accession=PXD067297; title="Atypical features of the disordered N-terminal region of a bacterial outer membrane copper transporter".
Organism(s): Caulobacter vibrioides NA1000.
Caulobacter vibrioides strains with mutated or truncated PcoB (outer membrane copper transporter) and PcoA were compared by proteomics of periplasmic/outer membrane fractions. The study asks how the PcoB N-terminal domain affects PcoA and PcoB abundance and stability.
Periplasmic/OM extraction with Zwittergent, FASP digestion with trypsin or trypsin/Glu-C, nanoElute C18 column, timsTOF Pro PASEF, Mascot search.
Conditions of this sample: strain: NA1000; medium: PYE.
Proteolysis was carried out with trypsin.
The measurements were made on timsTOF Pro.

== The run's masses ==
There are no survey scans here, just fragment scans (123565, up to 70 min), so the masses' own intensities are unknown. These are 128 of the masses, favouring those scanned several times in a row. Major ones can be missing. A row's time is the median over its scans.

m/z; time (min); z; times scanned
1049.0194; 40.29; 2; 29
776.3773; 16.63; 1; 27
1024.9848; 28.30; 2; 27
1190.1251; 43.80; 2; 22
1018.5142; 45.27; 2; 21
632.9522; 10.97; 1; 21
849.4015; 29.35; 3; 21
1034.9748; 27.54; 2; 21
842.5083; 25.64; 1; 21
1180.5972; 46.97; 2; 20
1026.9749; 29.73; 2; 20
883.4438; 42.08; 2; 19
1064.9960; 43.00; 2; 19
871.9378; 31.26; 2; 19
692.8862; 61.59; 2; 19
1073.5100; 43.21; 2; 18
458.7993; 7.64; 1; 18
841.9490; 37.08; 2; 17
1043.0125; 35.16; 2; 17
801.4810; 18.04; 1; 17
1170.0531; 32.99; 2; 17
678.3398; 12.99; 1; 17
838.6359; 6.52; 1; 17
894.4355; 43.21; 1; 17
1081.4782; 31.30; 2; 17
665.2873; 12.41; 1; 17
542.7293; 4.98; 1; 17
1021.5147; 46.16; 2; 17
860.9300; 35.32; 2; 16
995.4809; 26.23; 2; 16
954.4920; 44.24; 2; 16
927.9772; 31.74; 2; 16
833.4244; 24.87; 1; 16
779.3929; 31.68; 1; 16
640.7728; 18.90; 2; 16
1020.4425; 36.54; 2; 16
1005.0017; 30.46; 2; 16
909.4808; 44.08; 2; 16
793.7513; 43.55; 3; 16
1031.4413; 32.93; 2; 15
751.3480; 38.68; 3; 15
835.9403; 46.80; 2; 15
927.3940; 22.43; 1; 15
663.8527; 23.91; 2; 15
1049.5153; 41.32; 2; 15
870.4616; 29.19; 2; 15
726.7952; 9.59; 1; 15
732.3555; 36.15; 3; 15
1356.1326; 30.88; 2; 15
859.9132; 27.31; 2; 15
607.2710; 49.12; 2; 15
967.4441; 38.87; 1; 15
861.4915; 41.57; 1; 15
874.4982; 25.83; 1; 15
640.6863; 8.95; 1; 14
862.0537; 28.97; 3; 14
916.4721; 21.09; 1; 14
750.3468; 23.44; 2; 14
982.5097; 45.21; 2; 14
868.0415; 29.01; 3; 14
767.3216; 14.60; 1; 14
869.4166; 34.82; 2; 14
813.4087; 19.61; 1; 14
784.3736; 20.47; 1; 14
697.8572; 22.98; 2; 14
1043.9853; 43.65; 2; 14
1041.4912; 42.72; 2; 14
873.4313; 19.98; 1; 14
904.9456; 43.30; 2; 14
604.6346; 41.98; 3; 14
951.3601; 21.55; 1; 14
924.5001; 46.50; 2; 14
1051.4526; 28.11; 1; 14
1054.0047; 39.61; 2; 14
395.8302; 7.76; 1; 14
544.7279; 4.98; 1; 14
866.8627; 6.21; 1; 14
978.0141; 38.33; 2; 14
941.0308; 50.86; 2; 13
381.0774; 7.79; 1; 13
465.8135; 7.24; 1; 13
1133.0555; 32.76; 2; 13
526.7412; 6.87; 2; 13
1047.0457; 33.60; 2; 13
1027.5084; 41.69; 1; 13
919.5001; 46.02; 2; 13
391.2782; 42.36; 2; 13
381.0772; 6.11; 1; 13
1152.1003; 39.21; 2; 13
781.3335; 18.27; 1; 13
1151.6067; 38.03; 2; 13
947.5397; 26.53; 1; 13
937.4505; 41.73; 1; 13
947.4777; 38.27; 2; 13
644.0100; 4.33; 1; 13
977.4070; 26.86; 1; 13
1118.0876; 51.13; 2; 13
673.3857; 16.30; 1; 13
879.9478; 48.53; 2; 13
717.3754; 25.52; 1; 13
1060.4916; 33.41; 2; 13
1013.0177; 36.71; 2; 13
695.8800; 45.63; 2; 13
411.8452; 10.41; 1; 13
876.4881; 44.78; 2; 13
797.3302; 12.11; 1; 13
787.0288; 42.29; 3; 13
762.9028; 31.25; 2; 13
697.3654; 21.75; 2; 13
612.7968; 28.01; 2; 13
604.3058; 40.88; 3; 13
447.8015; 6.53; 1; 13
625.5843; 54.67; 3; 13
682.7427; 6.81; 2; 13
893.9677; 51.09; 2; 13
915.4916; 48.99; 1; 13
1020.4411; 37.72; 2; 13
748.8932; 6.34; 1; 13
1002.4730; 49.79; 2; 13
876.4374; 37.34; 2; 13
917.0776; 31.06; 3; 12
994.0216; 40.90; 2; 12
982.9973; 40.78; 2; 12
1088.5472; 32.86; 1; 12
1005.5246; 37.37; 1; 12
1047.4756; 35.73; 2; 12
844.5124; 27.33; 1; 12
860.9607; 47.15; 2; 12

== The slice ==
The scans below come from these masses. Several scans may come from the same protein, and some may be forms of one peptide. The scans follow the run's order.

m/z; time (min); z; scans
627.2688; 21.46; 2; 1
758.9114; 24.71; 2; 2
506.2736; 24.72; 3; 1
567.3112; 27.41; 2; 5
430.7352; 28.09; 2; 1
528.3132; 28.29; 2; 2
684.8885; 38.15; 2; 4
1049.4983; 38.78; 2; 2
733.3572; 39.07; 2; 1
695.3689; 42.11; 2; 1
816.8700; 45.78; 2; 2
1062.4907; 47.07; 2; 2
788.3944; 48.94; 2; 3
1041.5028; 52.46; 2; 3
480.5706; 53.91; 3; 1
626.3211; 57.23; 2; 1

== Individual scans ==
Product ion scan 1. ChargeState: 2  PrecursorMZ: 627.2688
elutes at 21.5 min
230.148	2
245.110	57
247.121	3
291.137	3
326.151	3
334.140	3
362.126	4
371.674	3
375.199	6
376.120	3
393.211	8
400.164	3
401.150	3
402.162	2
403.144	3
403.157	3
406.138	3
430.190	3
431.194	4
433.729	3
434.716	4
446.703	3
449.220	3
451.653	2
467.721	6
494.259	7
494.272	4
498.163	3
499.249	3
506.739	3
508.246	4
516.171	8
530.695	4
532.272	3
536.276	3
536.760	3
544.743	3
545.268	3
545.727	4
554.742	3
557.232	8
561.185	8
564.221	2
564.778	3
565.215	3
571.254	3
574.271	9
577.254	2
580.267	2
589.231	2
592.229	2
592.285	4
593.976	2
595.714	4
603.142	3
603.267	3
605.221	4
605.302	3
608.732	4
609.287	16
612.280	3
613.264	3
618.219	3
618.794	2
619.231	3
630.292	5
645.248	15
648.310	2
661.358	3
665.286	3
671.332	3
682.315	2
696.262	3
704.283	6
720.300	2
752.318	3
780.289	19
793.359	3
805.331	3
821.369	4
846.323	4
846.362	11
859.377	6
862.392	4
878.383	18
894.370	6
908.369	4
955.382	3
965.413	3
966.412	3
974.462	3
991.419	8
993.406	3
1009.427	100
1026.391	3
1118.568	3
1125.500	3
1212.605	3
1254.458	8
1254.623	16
Identified fragments:
- y2 +PE, 245.110
- y6, 645.248
- b2 +TK, 230.148
- b3 +Y, 393.211
- b4 +T, 494.259
- b5 +D, 609.287
- b7 +PD, 821.369
- b8 +G, 878.383
- b9 +M, 1009.427
- b3-H2O, 375.199
- b9-H2O, 991.419
- b10-H2O^2, 544.743
- int(PDGM), 401.150
Match: TKYTDPDGMPE, probability 99%
Source protein: Aminotransferase (CCNA_01603, A0A0H3C8I0)

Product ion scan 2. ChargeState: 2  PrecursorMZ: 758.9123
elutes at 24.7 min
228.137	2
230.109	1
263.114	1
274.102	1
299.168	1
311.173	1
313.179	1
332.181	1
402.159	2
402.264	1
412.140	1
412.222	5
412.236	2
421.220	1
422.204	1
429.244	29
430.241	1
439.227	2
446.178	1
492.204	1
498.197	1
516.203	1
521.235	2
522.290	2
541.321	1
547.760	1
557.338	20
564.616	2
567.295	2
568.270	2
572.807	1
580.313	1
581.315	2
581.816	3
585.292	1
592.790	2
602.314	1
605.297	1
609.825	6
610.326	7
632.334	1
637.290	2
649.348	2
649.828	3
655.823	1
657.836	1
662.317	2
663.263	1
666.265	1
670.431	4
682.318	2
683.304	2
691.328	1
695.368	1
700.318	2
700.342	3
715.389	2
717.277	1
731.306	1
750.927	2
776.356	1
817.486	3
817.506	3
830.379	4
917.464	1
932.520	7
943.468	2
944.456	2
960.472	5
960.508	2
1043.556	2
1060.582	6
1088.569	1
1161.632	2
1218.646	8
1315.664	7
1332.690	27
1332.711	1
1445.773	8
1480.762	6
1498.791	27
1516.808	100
Identified fragments:
- y4, 429.244
- y5 +K, 557.338
- y6 +I, 670.431
- y7 +F, 817.486
- y8 +D, 932.520
- y9 +Q, 1060.582
- y10 +T, 1161.632
- y10^2, 581.315
- y11 +G, 1218.646
- y11^2, 609.825
- y12 +N, 1332.690
- y13 +L, 1445.773
- b3 +ALN, 299.168
- b6 +GTQ, 585.292
- b7 +D, 700.318
- b9 +FI, 960.472
- b10 +K, 1088.569
- y4-NH3, 412.222
- y9-NH3, 1043.556
- y10-NH3^2, 572.807
- y12-NH3, 1315.664
- y12-H2O^2, 657.836
- b5-H2O, 439.227
- b6-H2O, 567.295
- b6-NH3, 568.270
- b7-H2O, 682.318
- b7-NH3, 683.304
- b8-NH3, 830.379
- precursor, 1516.808
- int(GTQD), 402.159
- int(TQDF), 492.204
- y11^2 isotope, 610.326
Match: ALNGTQDFIKPNAK, probability 99%
Source protein: Aminotransferase (CCNA_01603, A0A0H3C8I0)

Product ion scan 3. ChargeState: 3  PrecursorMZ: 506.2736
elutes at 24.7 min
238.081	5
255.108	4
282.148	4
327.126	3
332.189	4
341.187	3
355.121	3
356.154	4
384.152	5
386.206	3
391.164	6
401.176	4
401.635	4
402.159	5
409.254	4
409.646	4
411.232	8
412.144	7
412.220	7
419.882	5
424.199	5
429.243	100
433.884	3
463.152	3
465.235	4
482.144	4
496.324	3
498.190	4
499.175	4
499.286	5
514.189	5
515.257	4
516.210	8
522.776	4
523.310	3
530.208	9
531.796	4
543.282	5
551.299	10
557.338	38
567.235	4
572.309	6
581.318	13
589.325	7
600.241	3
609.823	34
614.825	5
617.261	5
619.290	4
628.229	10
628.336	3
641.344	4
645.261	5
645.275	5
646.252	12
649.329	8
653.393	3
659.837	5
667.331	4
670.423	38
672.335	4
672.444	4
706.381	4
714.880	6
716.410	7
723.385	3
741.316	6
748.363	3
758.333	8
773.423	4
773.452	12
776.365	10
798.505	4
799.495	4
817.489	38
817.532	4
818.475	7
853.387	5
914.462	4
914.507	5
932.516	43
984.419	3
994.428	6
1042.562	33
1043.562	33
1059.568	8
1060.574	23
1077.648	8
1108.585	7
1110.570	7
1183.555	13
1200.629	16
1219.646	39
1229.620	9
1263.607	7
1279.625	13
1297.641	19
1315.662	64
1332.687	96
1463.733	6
Same neutral mass as scan 2, at another charge and at about the same time. The peaks in common include scan 2's y5, y6, y7, y8, y9, y10^2, y11^2 and y12.
Identified fragments:
- y3 +NAK, 332.189
- y4 +P, 429.243
- y5 +K, 557.338
- y6 +I, 670.423
- y7 +F, 817.489
- y7^2, 409.254
- y8 +D, 932.516
- y9 +Q, 1060.574
- y10^2 +T, 581.318
- y11^2 +G, 609.823
- y12 +N, 1332.687
- y13^2 +L, 723.385
- y4-H2O, 411.232
- y4-NH3, 412.220
- y6-NH3, 653.393
- y8-H2O, 914.507
- y9-H2O, 1042.562
- y10-H2O^2, 572.309
- y11-H2O, 1200.629
- y12-NH3, 1315.662
- y13-NH3^2, 714.880
- int(NGTQ), 401.176
- int(GTQD), 402.159
- y9-H2O isotope, 1043.562
Match: ALNGTQDFIKPNAK, probability 99%
Source protein: Aminotransferase (CCNA_01603, A0A0H3C8I0)

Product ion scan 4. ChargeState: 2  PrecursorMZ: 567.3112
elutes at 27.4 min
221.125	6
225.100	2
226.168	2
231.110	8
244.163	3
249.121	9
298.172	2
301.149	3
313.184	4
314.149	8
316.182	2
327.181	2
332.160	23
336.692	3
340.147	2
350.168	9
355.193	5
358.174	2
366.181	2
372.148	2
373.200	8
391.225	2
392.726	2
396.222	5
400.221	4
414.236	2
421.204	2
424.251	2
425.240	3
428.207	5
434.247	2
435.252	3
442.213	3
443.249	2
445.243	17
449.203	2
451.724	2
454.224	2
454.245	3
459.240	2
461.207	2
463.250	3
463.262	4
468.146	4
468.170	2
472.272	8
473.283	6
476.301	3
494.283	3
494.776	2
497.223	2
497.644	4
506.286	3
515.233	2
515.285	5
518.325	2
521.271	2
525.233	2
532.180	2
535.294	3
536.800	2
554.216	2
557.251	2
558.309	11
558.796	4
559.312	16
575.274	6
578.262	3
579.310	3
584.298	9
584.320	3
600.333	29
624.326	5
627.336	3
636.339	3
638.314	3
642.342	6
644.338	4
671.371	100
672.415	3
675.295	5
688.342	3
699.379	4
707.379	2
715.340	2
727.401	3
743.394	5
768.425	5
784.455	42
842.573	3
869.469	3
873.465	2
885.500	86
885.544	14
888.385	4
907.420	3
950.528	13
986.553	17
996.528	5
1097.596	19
Identified fragments:
- y2 +PK, 244.163
- y3 +E, 373.200
- y4 +V, 472.272
- y5 +Q, 600.333
- y6 +A, 671.371
- y7 +I, 784.455
- y7^2, 392.726
- y8 +T, 885.500
- y8^2, 443.249
- y9 +T, 986.553
- b2 +FT, 249.121
- b3 +T, 350.168
- b4 +I, 463.250
- y3-H2O, 355.193
- y6-H2O^2, 327.181
- y8-H2O^2, 434.247
- b2-H2O, 231.110
- b3-H2O, 332.160
- b4-H2O, 445.243
- b6-H2O, 644.338
- b7-H2O, 743.394
- a2, 221.125
- precursor-H2O^2, 558.309
- precursor-NH3^2, 558.796
- int(TTI-H2O), 298.172
- int(IAQ), 313.184
- int(TTI), 316.182
- int(AQVE), 428.207
- int(QVEP), 454.224
Match: FTTIAQVEPK, probability 99%
Source protein: Aminotransferase (CCNA_01603, A0A0H3C8I0)

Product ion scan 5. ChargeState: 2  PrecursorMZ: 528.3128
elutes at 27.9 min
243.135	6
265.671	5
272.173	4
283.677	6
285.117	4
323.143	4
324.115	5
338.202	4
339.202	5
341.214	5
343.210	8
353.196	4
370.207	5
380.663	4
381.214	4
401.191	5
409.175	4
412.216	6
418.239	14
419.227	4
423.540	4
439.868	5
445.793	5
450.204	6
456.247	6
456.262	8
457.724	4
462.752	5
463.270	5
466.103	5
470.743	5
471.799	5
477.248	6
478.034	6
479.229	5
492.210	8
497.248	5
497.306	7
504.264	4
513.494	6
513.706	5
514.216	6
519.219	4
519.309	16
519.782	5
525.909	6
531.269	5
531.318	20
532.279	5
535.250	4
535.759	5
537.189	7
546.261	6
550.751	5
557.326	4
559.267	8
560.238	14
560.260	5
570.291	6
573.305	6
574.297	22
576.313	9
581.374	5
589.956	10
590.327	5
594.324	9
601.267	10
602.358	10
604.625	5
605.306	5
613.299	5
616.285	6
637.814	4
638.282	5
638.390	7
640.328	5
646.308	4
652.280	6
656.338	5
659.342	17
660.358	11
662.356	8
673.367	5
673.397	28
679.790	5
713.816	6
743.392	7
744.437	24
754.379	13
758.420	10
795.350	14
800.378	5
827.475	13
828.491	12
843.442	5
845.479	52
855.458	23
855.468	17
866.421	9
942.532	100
Identified fragments:
- y4, 418.239
- y5 +L, 531.318
- y6 +A, 602.358
- y7 +A, 673.397
- y8 +A, 744.437
- y9 +T, 845.479
- y10 +P, 942.532
- b7, 638.390
- y3-H2O, 343.210
- y9-H2O, 827.475
- precursor-H2O^2, 519.309
- int(ALGV), 341.214
- int(PTAAA), 412.216
Match: IPTAAALGVSR, probability 99%
Source protein: Transcriptional regulator vanR (vanR, A0A0H3C9V9)

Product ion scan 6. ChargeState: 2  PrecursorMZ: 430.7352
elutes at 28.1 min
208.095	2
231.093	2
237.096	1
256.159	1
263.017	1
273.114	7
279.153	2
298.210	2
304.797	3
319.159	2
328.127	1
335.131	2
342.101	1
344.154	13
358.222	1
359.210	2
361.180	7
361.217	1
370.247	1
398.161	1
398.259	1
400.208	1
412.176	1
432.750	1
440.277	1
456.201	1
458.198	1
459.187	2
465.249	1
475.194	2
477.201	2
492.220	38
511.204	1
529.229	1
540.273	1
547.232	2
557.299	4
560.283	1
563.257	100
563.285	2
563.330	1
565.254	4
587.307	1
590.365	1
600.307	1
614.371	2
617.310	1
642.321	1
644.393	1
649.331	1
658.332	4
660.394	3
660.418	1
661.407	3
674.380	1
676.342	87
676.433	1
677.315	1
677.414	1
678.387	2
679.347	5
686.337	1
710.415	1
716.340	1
Identified fragments:
- y3 +ADR, 361.180
- y4 +M, 492.220
- y5 +A, 563.257
- y6 +L, 676.342
- b3 +ALL, 298.210
- y2-NH3, 273.114
- y3-NH3, 344.154
- y4-NH3, 475.194
- y6-H2O, 658.332
Match: ALLAMADR, probability 98%
Source protein: Aminotransferase class I family protein (CCNA_02244, A0A0H3C9C3)

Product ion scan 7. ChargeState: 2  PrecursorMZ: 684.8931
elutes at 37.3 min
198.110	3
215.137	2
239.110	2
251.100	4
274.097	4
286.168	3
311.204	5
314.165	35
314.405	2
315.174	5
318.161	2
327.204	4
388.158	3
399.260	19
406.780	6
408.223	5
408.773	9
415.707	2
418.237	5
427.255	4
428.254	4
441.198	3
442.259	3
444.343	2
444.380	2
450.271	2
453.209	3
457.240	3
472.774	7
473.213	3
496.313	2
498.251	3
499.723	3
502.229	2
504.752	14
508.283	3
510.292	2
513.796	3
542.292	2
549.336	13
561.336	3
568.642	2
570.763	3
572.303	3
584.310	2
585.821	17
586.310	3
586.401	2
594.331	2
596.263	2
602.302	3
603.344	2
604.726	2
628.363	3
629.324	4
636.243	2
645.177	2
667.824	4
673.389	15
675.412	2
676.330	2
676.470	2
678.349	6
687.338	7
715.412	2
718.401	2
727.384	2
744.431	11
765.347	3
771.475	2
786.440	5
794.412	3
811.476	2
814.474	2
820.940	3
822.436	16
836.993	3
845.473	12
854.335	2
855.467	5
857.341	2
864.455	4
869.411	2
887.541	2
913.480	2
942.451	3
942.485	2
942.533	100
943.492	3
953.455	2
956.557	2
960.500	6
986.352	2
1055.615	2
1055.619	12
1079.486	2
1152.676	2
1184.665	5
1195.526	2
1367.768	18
Against scan 5, this peptide measures about 313.16 Da heavier. Shared peaks include scan 5's y4, y7, y8, y9 and y10.
Identified fragments:
- y4, 418.237
- y7 +AAL, 673.389
- y8 +A, 744.431
- y9 +T, 845.473
- y10 +P, 942.533
- y11 +I, 1055.619
- y12 +E, 1184.665
- y13^2 +A, 628.363
- b3 +IAE, 314.165
- b4 +I, 427.255
- a4, 399.260
- int(AAAL), 327.204
Match: IAEIPTAAALGVSR, probability 99%
Source protein: Transcriptional regulator vanR (vanR, A0A0H3C9V9)

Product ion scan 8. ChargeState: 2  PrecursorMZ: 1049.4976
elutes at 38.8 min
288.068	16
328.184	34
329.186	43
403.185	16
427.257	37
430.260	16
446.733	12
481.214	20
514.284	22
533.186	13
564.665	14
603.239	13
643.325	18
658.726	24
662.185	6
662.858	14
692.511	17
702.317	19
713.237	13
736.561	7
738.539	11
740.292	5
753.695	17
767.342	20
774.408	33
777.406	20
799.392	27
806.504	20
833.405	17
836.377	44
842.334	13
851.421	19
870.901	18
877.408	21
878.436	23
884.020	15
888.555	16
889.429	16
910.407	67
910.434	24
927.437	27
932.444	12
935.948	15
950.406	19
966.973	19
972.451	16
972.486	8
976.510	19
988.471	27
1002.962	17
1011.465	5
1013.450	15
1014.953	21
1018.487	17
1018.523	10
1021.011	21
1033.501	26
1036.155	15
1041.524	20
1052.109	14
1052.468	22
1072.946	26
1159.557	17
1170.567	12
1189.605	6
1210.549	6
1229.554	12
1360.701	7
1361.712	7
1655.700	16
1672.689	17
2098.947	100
Identified fragments:
- y5, 603.239
- y6 +H, 740.292
- y8 +GL, 910.407
- y9 +T, 1011.465
- y11 +QA, 1210.549
- y15^2, 836.377
- b3 +DLV, 328.184
- b4 +V, 427.257
- b5 +S, 514.284
- b7 +M[Oxidation]L, 774.408
- b17^2, 927.437
- y16-NH3^2, 877.408
- b6-H2O, 643.325
- b11-H2O, 1170.567
- b18-H2O^2, 966.973
Match: DLVVSM[Oxidation]LNQATGLHC[Carbamidomethyl]PTPE, probability 99%
Source protein: Aminotransferase (CCNA_01603, A0A0H3C8I0)

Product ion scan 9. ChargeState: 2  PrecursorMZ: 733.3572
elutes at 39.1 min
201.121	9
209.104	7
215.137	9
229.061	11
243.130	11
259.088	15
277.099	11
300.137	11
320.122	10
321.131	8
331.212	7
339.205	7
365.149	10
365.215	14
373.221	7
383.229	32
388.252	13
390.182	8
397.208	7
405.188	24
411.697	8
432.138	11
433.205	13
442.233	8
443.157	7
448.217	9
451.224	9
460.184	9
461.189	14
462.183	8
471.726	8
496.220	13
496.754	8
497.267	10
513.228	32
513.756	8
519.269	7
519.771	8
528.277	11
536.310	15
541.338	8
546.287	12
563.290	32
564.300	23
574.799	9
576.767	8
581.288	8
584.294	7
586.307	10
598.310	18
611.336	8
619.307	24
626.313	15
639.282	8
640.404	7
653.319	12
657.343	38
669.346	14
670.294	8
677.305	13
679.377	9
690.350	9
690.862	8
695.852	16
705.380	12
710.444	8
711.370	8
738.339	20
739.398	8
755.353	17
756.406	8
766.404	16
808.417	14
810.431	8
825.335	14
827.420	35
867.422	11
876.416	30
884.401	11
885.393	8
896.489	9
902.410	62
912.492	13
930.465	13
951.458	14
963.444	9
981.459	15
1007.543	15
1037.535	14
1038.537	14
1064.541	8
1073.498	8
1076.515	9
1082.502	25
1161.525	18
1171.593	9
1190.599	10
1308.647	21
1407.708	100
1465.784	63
Identified fragments:
- y2 +EE, 277.099
- y3 +I, 390.182
- y8, 902.410
- b2 +LS, 201.121
- b4 +YS, 451.224
- b5 +L, 564.300
- b10, 1076.515
- y2-H2O, 259.088
- y8-H2O, 884.401
- y8-NH3, 885.393
- b4-H2O, 433.205
- b5-H2O, 546.287
- b9-H2O, 930.465
- b11-H2O, 1171.593
Match: LSYSLPTDAQIEE, probability 75%
Source protein: Aminotransferase class I family protein (CCNA_02244, A0A0H3C9C3), if the peptide is right

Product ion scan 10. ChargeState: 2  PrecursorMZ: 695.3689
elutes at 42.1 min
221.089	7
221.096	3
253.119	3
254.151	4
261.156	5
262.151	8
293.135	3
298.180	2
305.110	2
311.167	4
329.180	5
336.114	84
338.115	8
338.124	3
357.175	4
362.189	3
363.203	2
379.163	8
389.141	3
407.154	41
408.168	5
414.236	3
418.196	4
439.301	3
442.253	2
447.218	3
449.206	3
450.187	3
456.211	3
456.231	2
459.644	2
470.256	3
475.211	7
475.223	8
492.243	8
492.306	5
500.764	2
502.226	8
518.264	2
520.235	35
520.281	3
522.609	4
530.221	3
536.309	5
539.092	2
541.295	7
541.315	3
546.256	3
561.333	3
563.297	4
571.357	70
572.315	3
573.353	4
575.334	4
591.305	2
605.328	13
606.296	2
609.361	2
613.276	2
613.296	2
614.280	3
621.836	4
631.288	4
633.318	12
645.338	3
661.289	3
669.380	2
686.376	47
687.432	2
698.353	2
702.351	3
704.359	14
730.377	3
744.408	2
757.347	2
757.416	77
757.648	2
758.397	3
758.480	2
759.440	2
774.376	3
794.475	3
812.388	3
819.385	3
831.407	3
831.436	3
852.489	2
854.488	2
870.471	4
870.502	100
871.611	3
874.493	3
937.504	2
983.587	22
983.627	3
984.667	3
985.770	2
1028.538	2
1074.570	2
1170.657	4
Identified fragments:
- y2 +SR, 262.151
- y5 +PVL, 571.357
- y6 +D, 686.376
- y7 +A, 757.416
- y8 +L, 870.502
- y9 +I, 983.587
- y9^2, 492.306
- b2 +GY, 221.089
- b3 +D, 336.114
- b4 +A, 407.154
- b5 +I, 520.235
- b6 +L, 633.318
- b7 +A, 704.359
- b8 +D, 819.385
- y8-H2O, 852.489
- b4-H2O, 389.141
- b5-H2O, 502.226
- a5, 492.243
- a6, 605.328
Match: GYDAILADPVLSR, probability 99%
Source protein: Aminotransferase class I family protein (CCNA_02244, A0A0H3C9C3)

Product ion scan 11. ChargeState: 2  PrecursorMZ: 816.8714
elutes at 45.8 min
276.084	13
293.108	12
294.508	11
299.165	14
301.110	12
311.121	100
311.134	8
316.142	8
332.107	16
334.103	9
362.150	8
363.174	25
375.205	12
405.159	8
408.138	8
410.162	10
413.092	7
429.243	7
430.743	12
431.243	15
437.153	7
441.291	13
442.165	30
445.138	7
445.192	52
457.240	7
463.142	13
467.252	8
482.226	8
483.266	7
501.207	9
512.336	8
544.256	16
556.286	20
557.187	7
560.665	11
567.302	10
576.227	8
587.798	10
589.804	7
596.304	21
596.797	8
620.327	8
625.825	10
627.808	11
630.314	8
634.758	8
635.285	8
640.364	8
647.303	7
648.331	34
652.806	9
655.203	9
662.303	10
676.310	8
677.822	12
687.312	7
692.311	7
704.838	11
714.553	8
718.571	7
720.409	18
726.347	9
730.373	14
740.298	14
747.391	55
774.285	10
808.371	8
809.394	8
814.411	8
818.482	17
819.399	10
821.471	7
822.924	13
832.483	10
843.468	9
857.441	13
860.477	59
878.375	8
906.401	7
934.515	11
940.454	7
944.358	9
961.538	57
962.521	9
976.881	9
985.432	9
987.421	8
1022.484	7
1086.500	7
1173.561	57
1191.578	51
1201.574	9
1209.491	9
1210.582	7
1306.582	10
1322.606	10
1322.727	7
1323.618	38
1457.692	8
Identified fragments:
- y2 +YE, 311.121
- y3 +M, 442.165
- y4 +D, 557.187
- y8, 985.432
- b3 +HPQ, 363.174
- b5 +VW, 648.331
- b6 +V, 747.391
- b7 +L, 860.477
- b7^2, 430.743
- b8 +T, 961.538
- b10 +DD, 1191.578
- b10^2, 596.304
- b11 +M, 1322.606
- y2-H2O, 293.108
- b5-H2O, 630.314
- b6-NH3, 730.373
- b10-H2O, 1173.561
- b11-H2O^2, 652.806
- a5, 620.327
- a7, 832.483
- precursor-NH3^2, 808.371
- int(TDD), 332.107
- int(LTDD), 445.192
Match: HPQVWVLTDDMYE, probability 99%
Source protein: Aminotransferase (CCNA_01603, A0A0H3C8I0)

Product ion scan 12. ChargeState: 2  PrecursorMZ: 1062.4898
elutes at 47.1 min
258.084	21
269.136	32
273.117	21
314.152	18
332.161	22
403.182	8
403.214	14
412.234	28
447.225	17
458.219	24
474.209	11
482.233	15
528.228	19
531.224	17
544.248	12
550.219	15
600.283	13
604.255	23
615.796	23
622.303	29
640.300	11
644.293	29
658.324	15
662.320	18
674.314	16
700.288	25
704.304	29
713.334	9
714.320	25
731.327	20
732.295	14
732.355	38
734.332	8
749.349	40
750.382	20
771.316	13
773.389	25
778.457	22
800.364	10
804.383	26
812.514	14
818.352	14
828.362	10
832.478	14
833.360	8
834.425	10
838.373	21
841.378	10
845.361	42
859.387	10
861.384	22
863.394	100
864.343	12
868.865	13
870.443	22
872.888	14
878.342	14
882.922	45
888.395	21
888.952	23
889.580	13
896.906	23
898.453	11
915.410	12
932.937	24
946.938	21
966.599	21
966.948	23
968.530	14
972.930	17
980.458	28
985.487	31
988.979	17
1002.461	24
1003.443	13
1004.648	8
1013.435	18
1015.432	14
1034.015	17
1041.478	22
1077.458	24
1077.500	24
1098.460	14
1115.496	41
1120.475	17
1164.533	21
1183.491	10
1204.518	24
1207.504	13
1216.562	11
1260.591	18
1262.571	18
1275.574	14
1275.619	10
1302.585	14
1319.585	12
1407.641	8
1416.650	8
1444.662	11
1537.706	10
Identified fragments:
- y4, 403.214
- y7 +SQW, 804.383
- y10 +C[Carbamidomethyl]SI, 1164.533
- b3 +MIS, 332.161
- b6 +QTT, 662.320
- b7 +S, 749.349
- b8 +N, 863.394
- b10 +PC[Carbamidomethyl], 1120.475
- b11 +S, 1207.504
- b13 +IS, 1407.641
- y13-H2O, 1444.662
- b3-H2O, 314.152
- b5-NH3, 544.248
- b7-H2O, 731.327
- b12-H2O, 1302.585
Match: MISQTTSNPC[Carbamidomethyl]SISQWAALE, probability 99%
Source protein: Aminotransferase (CCNA_01603, A0A0H3C8I0)

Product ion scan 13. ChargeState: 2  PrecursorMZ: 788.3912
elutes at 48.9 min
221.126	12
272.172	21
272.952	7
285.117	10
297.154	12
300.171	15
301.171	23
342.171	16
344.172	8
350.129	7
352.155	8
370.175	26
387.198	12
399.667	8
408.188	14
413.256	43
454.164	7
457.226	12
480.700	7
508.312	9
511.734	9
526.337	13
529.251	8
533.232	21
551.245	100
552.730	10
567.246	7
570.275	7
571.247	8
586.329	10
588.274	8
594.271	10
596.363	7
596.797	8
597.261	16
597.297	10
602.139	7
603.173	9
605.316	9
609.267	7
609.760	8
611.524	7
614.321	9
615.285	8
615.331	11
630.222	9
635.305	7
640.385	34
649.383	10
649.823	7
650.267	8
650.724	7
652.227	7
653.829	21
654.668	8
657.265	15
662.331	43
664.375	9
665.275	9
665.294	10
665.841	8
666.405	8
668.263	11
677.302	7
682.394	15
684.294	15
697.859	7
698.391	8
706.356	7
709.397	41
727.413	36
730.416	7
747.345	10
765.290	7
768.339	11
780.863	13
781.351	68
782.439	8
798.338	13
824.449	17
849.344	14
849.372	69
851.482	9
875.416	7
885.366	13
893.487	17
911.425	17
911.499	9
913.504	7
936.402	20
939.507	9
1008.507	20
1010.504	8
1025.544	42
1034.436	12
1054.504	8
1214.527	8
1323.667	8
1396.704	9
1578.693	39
Identified fragments:
- y6, 551.245
- y7 +N, 665.294
- y9 +PS, 849.372
- y10 +S, 936.402
- b2 +WL, 300.171
- b3 +I, 413.256
- b4 +I, 526.337
- b5 +N, 640.385
- b6 +S, 727.413
- b8 +PS, 911.499
- b9 +N, 1025.544
- b13, 1323.667
- y6-H2O, 533.232
- b6-H2O, 709.397
- b8-H2O, 893.487
- b9-NH3, 1008.507
- a2, 272.172
- int(PSGGA), 370.175
Match: WLIINSPSNPSGGAY, probability 99%
Source protein: Aminotransferase (CCNA_01603, A0A0H3C8I0)

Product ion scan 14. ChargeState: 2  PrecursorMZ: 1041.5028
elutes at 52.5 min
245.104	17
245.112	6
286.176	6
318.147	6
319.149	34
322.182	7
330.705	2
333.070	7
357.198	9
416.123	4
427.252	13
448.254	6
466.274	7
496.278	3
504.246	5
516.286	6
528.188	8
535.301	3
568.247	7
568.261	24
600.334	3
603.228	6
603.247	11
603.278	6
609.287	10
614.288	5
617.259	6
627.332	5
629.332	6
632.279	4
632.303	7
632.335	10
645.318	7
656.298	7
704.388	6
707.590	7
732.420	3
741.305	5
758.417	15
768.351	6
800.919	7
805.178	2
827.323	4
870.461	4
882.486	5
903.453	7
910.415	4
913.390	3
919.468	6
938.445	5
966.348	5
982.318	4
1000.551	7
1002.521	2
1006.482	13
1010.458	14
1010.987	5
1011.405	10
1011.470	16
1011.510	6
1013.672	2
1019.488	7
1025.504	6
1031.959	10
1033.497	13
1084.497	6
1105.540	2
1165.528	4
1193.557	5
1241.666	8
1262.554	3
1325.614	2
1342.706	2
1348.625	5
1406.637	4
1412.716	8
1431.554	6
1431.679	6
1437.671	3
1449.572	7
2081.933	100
Relative to scan 8, the neutral mass is about 15.99 Da lighter. Recurring here: scan 8's b4, y5, y8 and y9. Shifted by that mass: that scan's b7 to 758.417.
Identified fragments:
- y2 +PE, 245.112
- y5 +C[Carbamidomethyl]PT, 603.247
- y8 +GLH, 910.415
- y9 +T, 1011.470
- y13, 1437.671
- b4, 427.252
- b6 +SM, 645.318
- b7 +L, 758.417
- b13, 1342.706
- b17^2, 919.468
- b5-H2O, 496.278
Match: DLVVSMLNQATGLHC[Carbamidomethyl]PTPE, probability 80%
Source protein: Aminotransferase (CCNA_01603, A0A0H3C8I0), if the peptide is right

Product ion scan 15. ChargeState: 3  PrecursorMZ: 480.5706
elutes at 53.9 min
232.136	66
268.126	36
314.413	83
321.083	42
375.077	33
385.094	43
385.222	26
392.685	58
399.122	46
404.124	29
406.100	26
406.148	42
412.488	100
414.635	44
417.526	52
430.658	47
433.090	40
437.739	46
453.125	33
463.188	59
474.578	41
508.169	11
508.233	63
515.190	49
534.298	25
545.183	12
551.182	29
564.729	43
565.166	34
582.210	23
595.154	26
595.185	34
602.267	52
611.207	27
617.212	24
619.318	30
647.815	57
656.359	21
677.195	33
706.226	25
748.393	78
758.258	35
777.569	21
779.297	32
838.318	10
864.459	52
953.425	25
Identified fragments: no assignments
Match: no reliable match

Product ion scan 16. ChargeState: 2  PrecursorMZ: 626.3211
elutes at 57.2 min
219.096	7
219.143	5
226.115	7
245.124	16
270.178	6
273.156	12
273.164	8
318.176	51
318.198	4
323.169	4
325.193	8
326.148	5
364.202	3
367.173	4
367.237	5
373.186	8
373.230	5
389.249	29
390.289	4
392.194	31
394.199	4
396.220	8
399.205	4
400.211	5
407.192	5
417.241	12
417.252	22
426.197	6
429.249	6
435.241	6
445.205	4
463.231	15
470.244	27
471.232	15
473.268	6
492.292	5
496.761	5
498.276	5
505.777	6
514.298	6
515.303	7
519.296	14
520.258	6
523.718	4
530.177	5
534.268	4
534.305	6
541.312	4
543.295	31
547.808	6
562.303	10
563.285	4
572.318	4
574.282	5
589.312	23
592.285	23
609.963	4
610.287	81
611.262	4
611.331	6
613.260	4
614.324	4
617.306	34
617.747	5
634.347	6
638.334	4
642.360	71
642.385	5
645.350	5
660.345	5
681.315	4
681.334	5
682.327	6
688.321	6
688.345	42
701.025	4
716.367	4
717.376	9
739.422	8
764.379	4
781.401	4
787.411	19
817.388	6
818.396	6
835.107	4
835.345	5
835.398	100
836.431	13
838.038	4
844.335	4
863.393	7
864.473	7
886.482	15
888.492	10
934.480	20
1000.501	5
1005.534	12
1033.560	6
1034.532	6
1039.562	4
Identified fragments:
- y2 +AE, 219.096
- y5 +PFF, 610.287
- y6 +A, 681.315
- y8 +PG, 835.398
- y9 +V, 934.480
- b3 +VAF, 318.176
- b4 +V, 417.252
- b5 +P, 514.298
- b7 +GA, 642.360
- b8 +P, 739.422
- b9 +F, 886.482
- b10 +F, 1033.560
- y5-H2O, 592.285
- y8-H2O, 817.388
- int(PGAP), 323.169
- int(GAPF), 373.186
- int(PFF), 392.194
- int(APFF), 463.231
- int(PGAPFF), 617.306
- y8-H2O isotope, 818.396
Match: VAFVPGAPFFAE, probability 99%
Source protein: Aminotransferase class I family protein (CCNA_02244, A0A0H3C9C3)

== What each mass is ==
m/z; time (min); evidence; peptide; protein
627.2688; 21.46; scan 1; TKYTDPDGMPE; Aminotransferase (A0A0H3C8I0)
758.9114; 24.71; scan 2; ALNGTQDFIKPNAK; Aminotransferase (A0A0H3C8I0)
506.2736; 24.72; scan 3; ALNGTQDFIKPNAK; Aminotransferase (A0A0H3C8I0)
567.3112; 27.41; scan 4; FTTIAQVEPK; Aminotransferase (A0A0H3C8I0)
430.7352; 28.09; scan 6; ALLAMADR; Aminotransferase class I family protein (A0A0H3C9C3)
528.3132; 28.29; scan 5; IPTAAALGVSR; vanR
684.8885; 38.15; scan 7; IAEIPTAAALGVSR; vanR
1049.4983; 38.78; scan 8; DLVVSM[Oxidation]LNQATGLHC[Carbamidomethyl]PTPE; Aminotransferase (A0A0H3C8I0)
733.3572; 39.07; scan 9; LSYSLPTDAQIEE (uncertain); Aminotransferase class I family protein (A0A0H3C9C3), if the peptide is right
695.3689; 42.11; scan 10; GYDAILADPVLSR; Aminotransferase class I family protein (A0A0H3C9C3)
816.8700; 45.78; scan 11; HPQVWVLTDDMYE; Aminotransferase (A0A0H3C8I0)
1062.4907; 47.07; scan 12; MISQTTSNPC[Carbamidomethyl]SISQWAALE; Aminotransferase (A0A0H3C8I0)
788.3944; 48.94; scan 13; WLIINSPSNPSGGAY; Aminotransferase (A0A0H3C8I0)
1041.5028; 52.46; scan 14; DLVVSMLNQATGLHC[Carbamidomethyl]PTPE (uncertain); Aminotransferase (A0A0H3C8I0), if the peptide is right
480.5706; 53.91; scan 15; unknown; -
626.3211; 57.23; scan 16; VAFVPGAPFFAE; Aminotransferase class I family protein (A0A0H3C9C3)

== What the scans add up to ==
- Scans 1, 2, 3, 4, 8, 11, 12 and 13: 7 peptides of Aminotransferase (CCNA_01603, A0A0H3C8I0). These scans cover residues 62-72, 167-181, 196-208, 217-226, 264-296 and 303-321 of its 400 residues. Scan 14 may belong here too.
- Scans 5 and 7: 2 peptides of Transcriptional regulator vanR (vanR, A0A0H3C9V9). These scans cover residues 31-44 of its 244 residues.
- Scans 6, 10 and 16: 3 peptides of Aminotransferase class I family protein (CCNA_02244, A0A0H3C9C3). These scans cover residues 72-84, 211-218 and 378-389 of its 425 residues. Scan 9 may belong here too.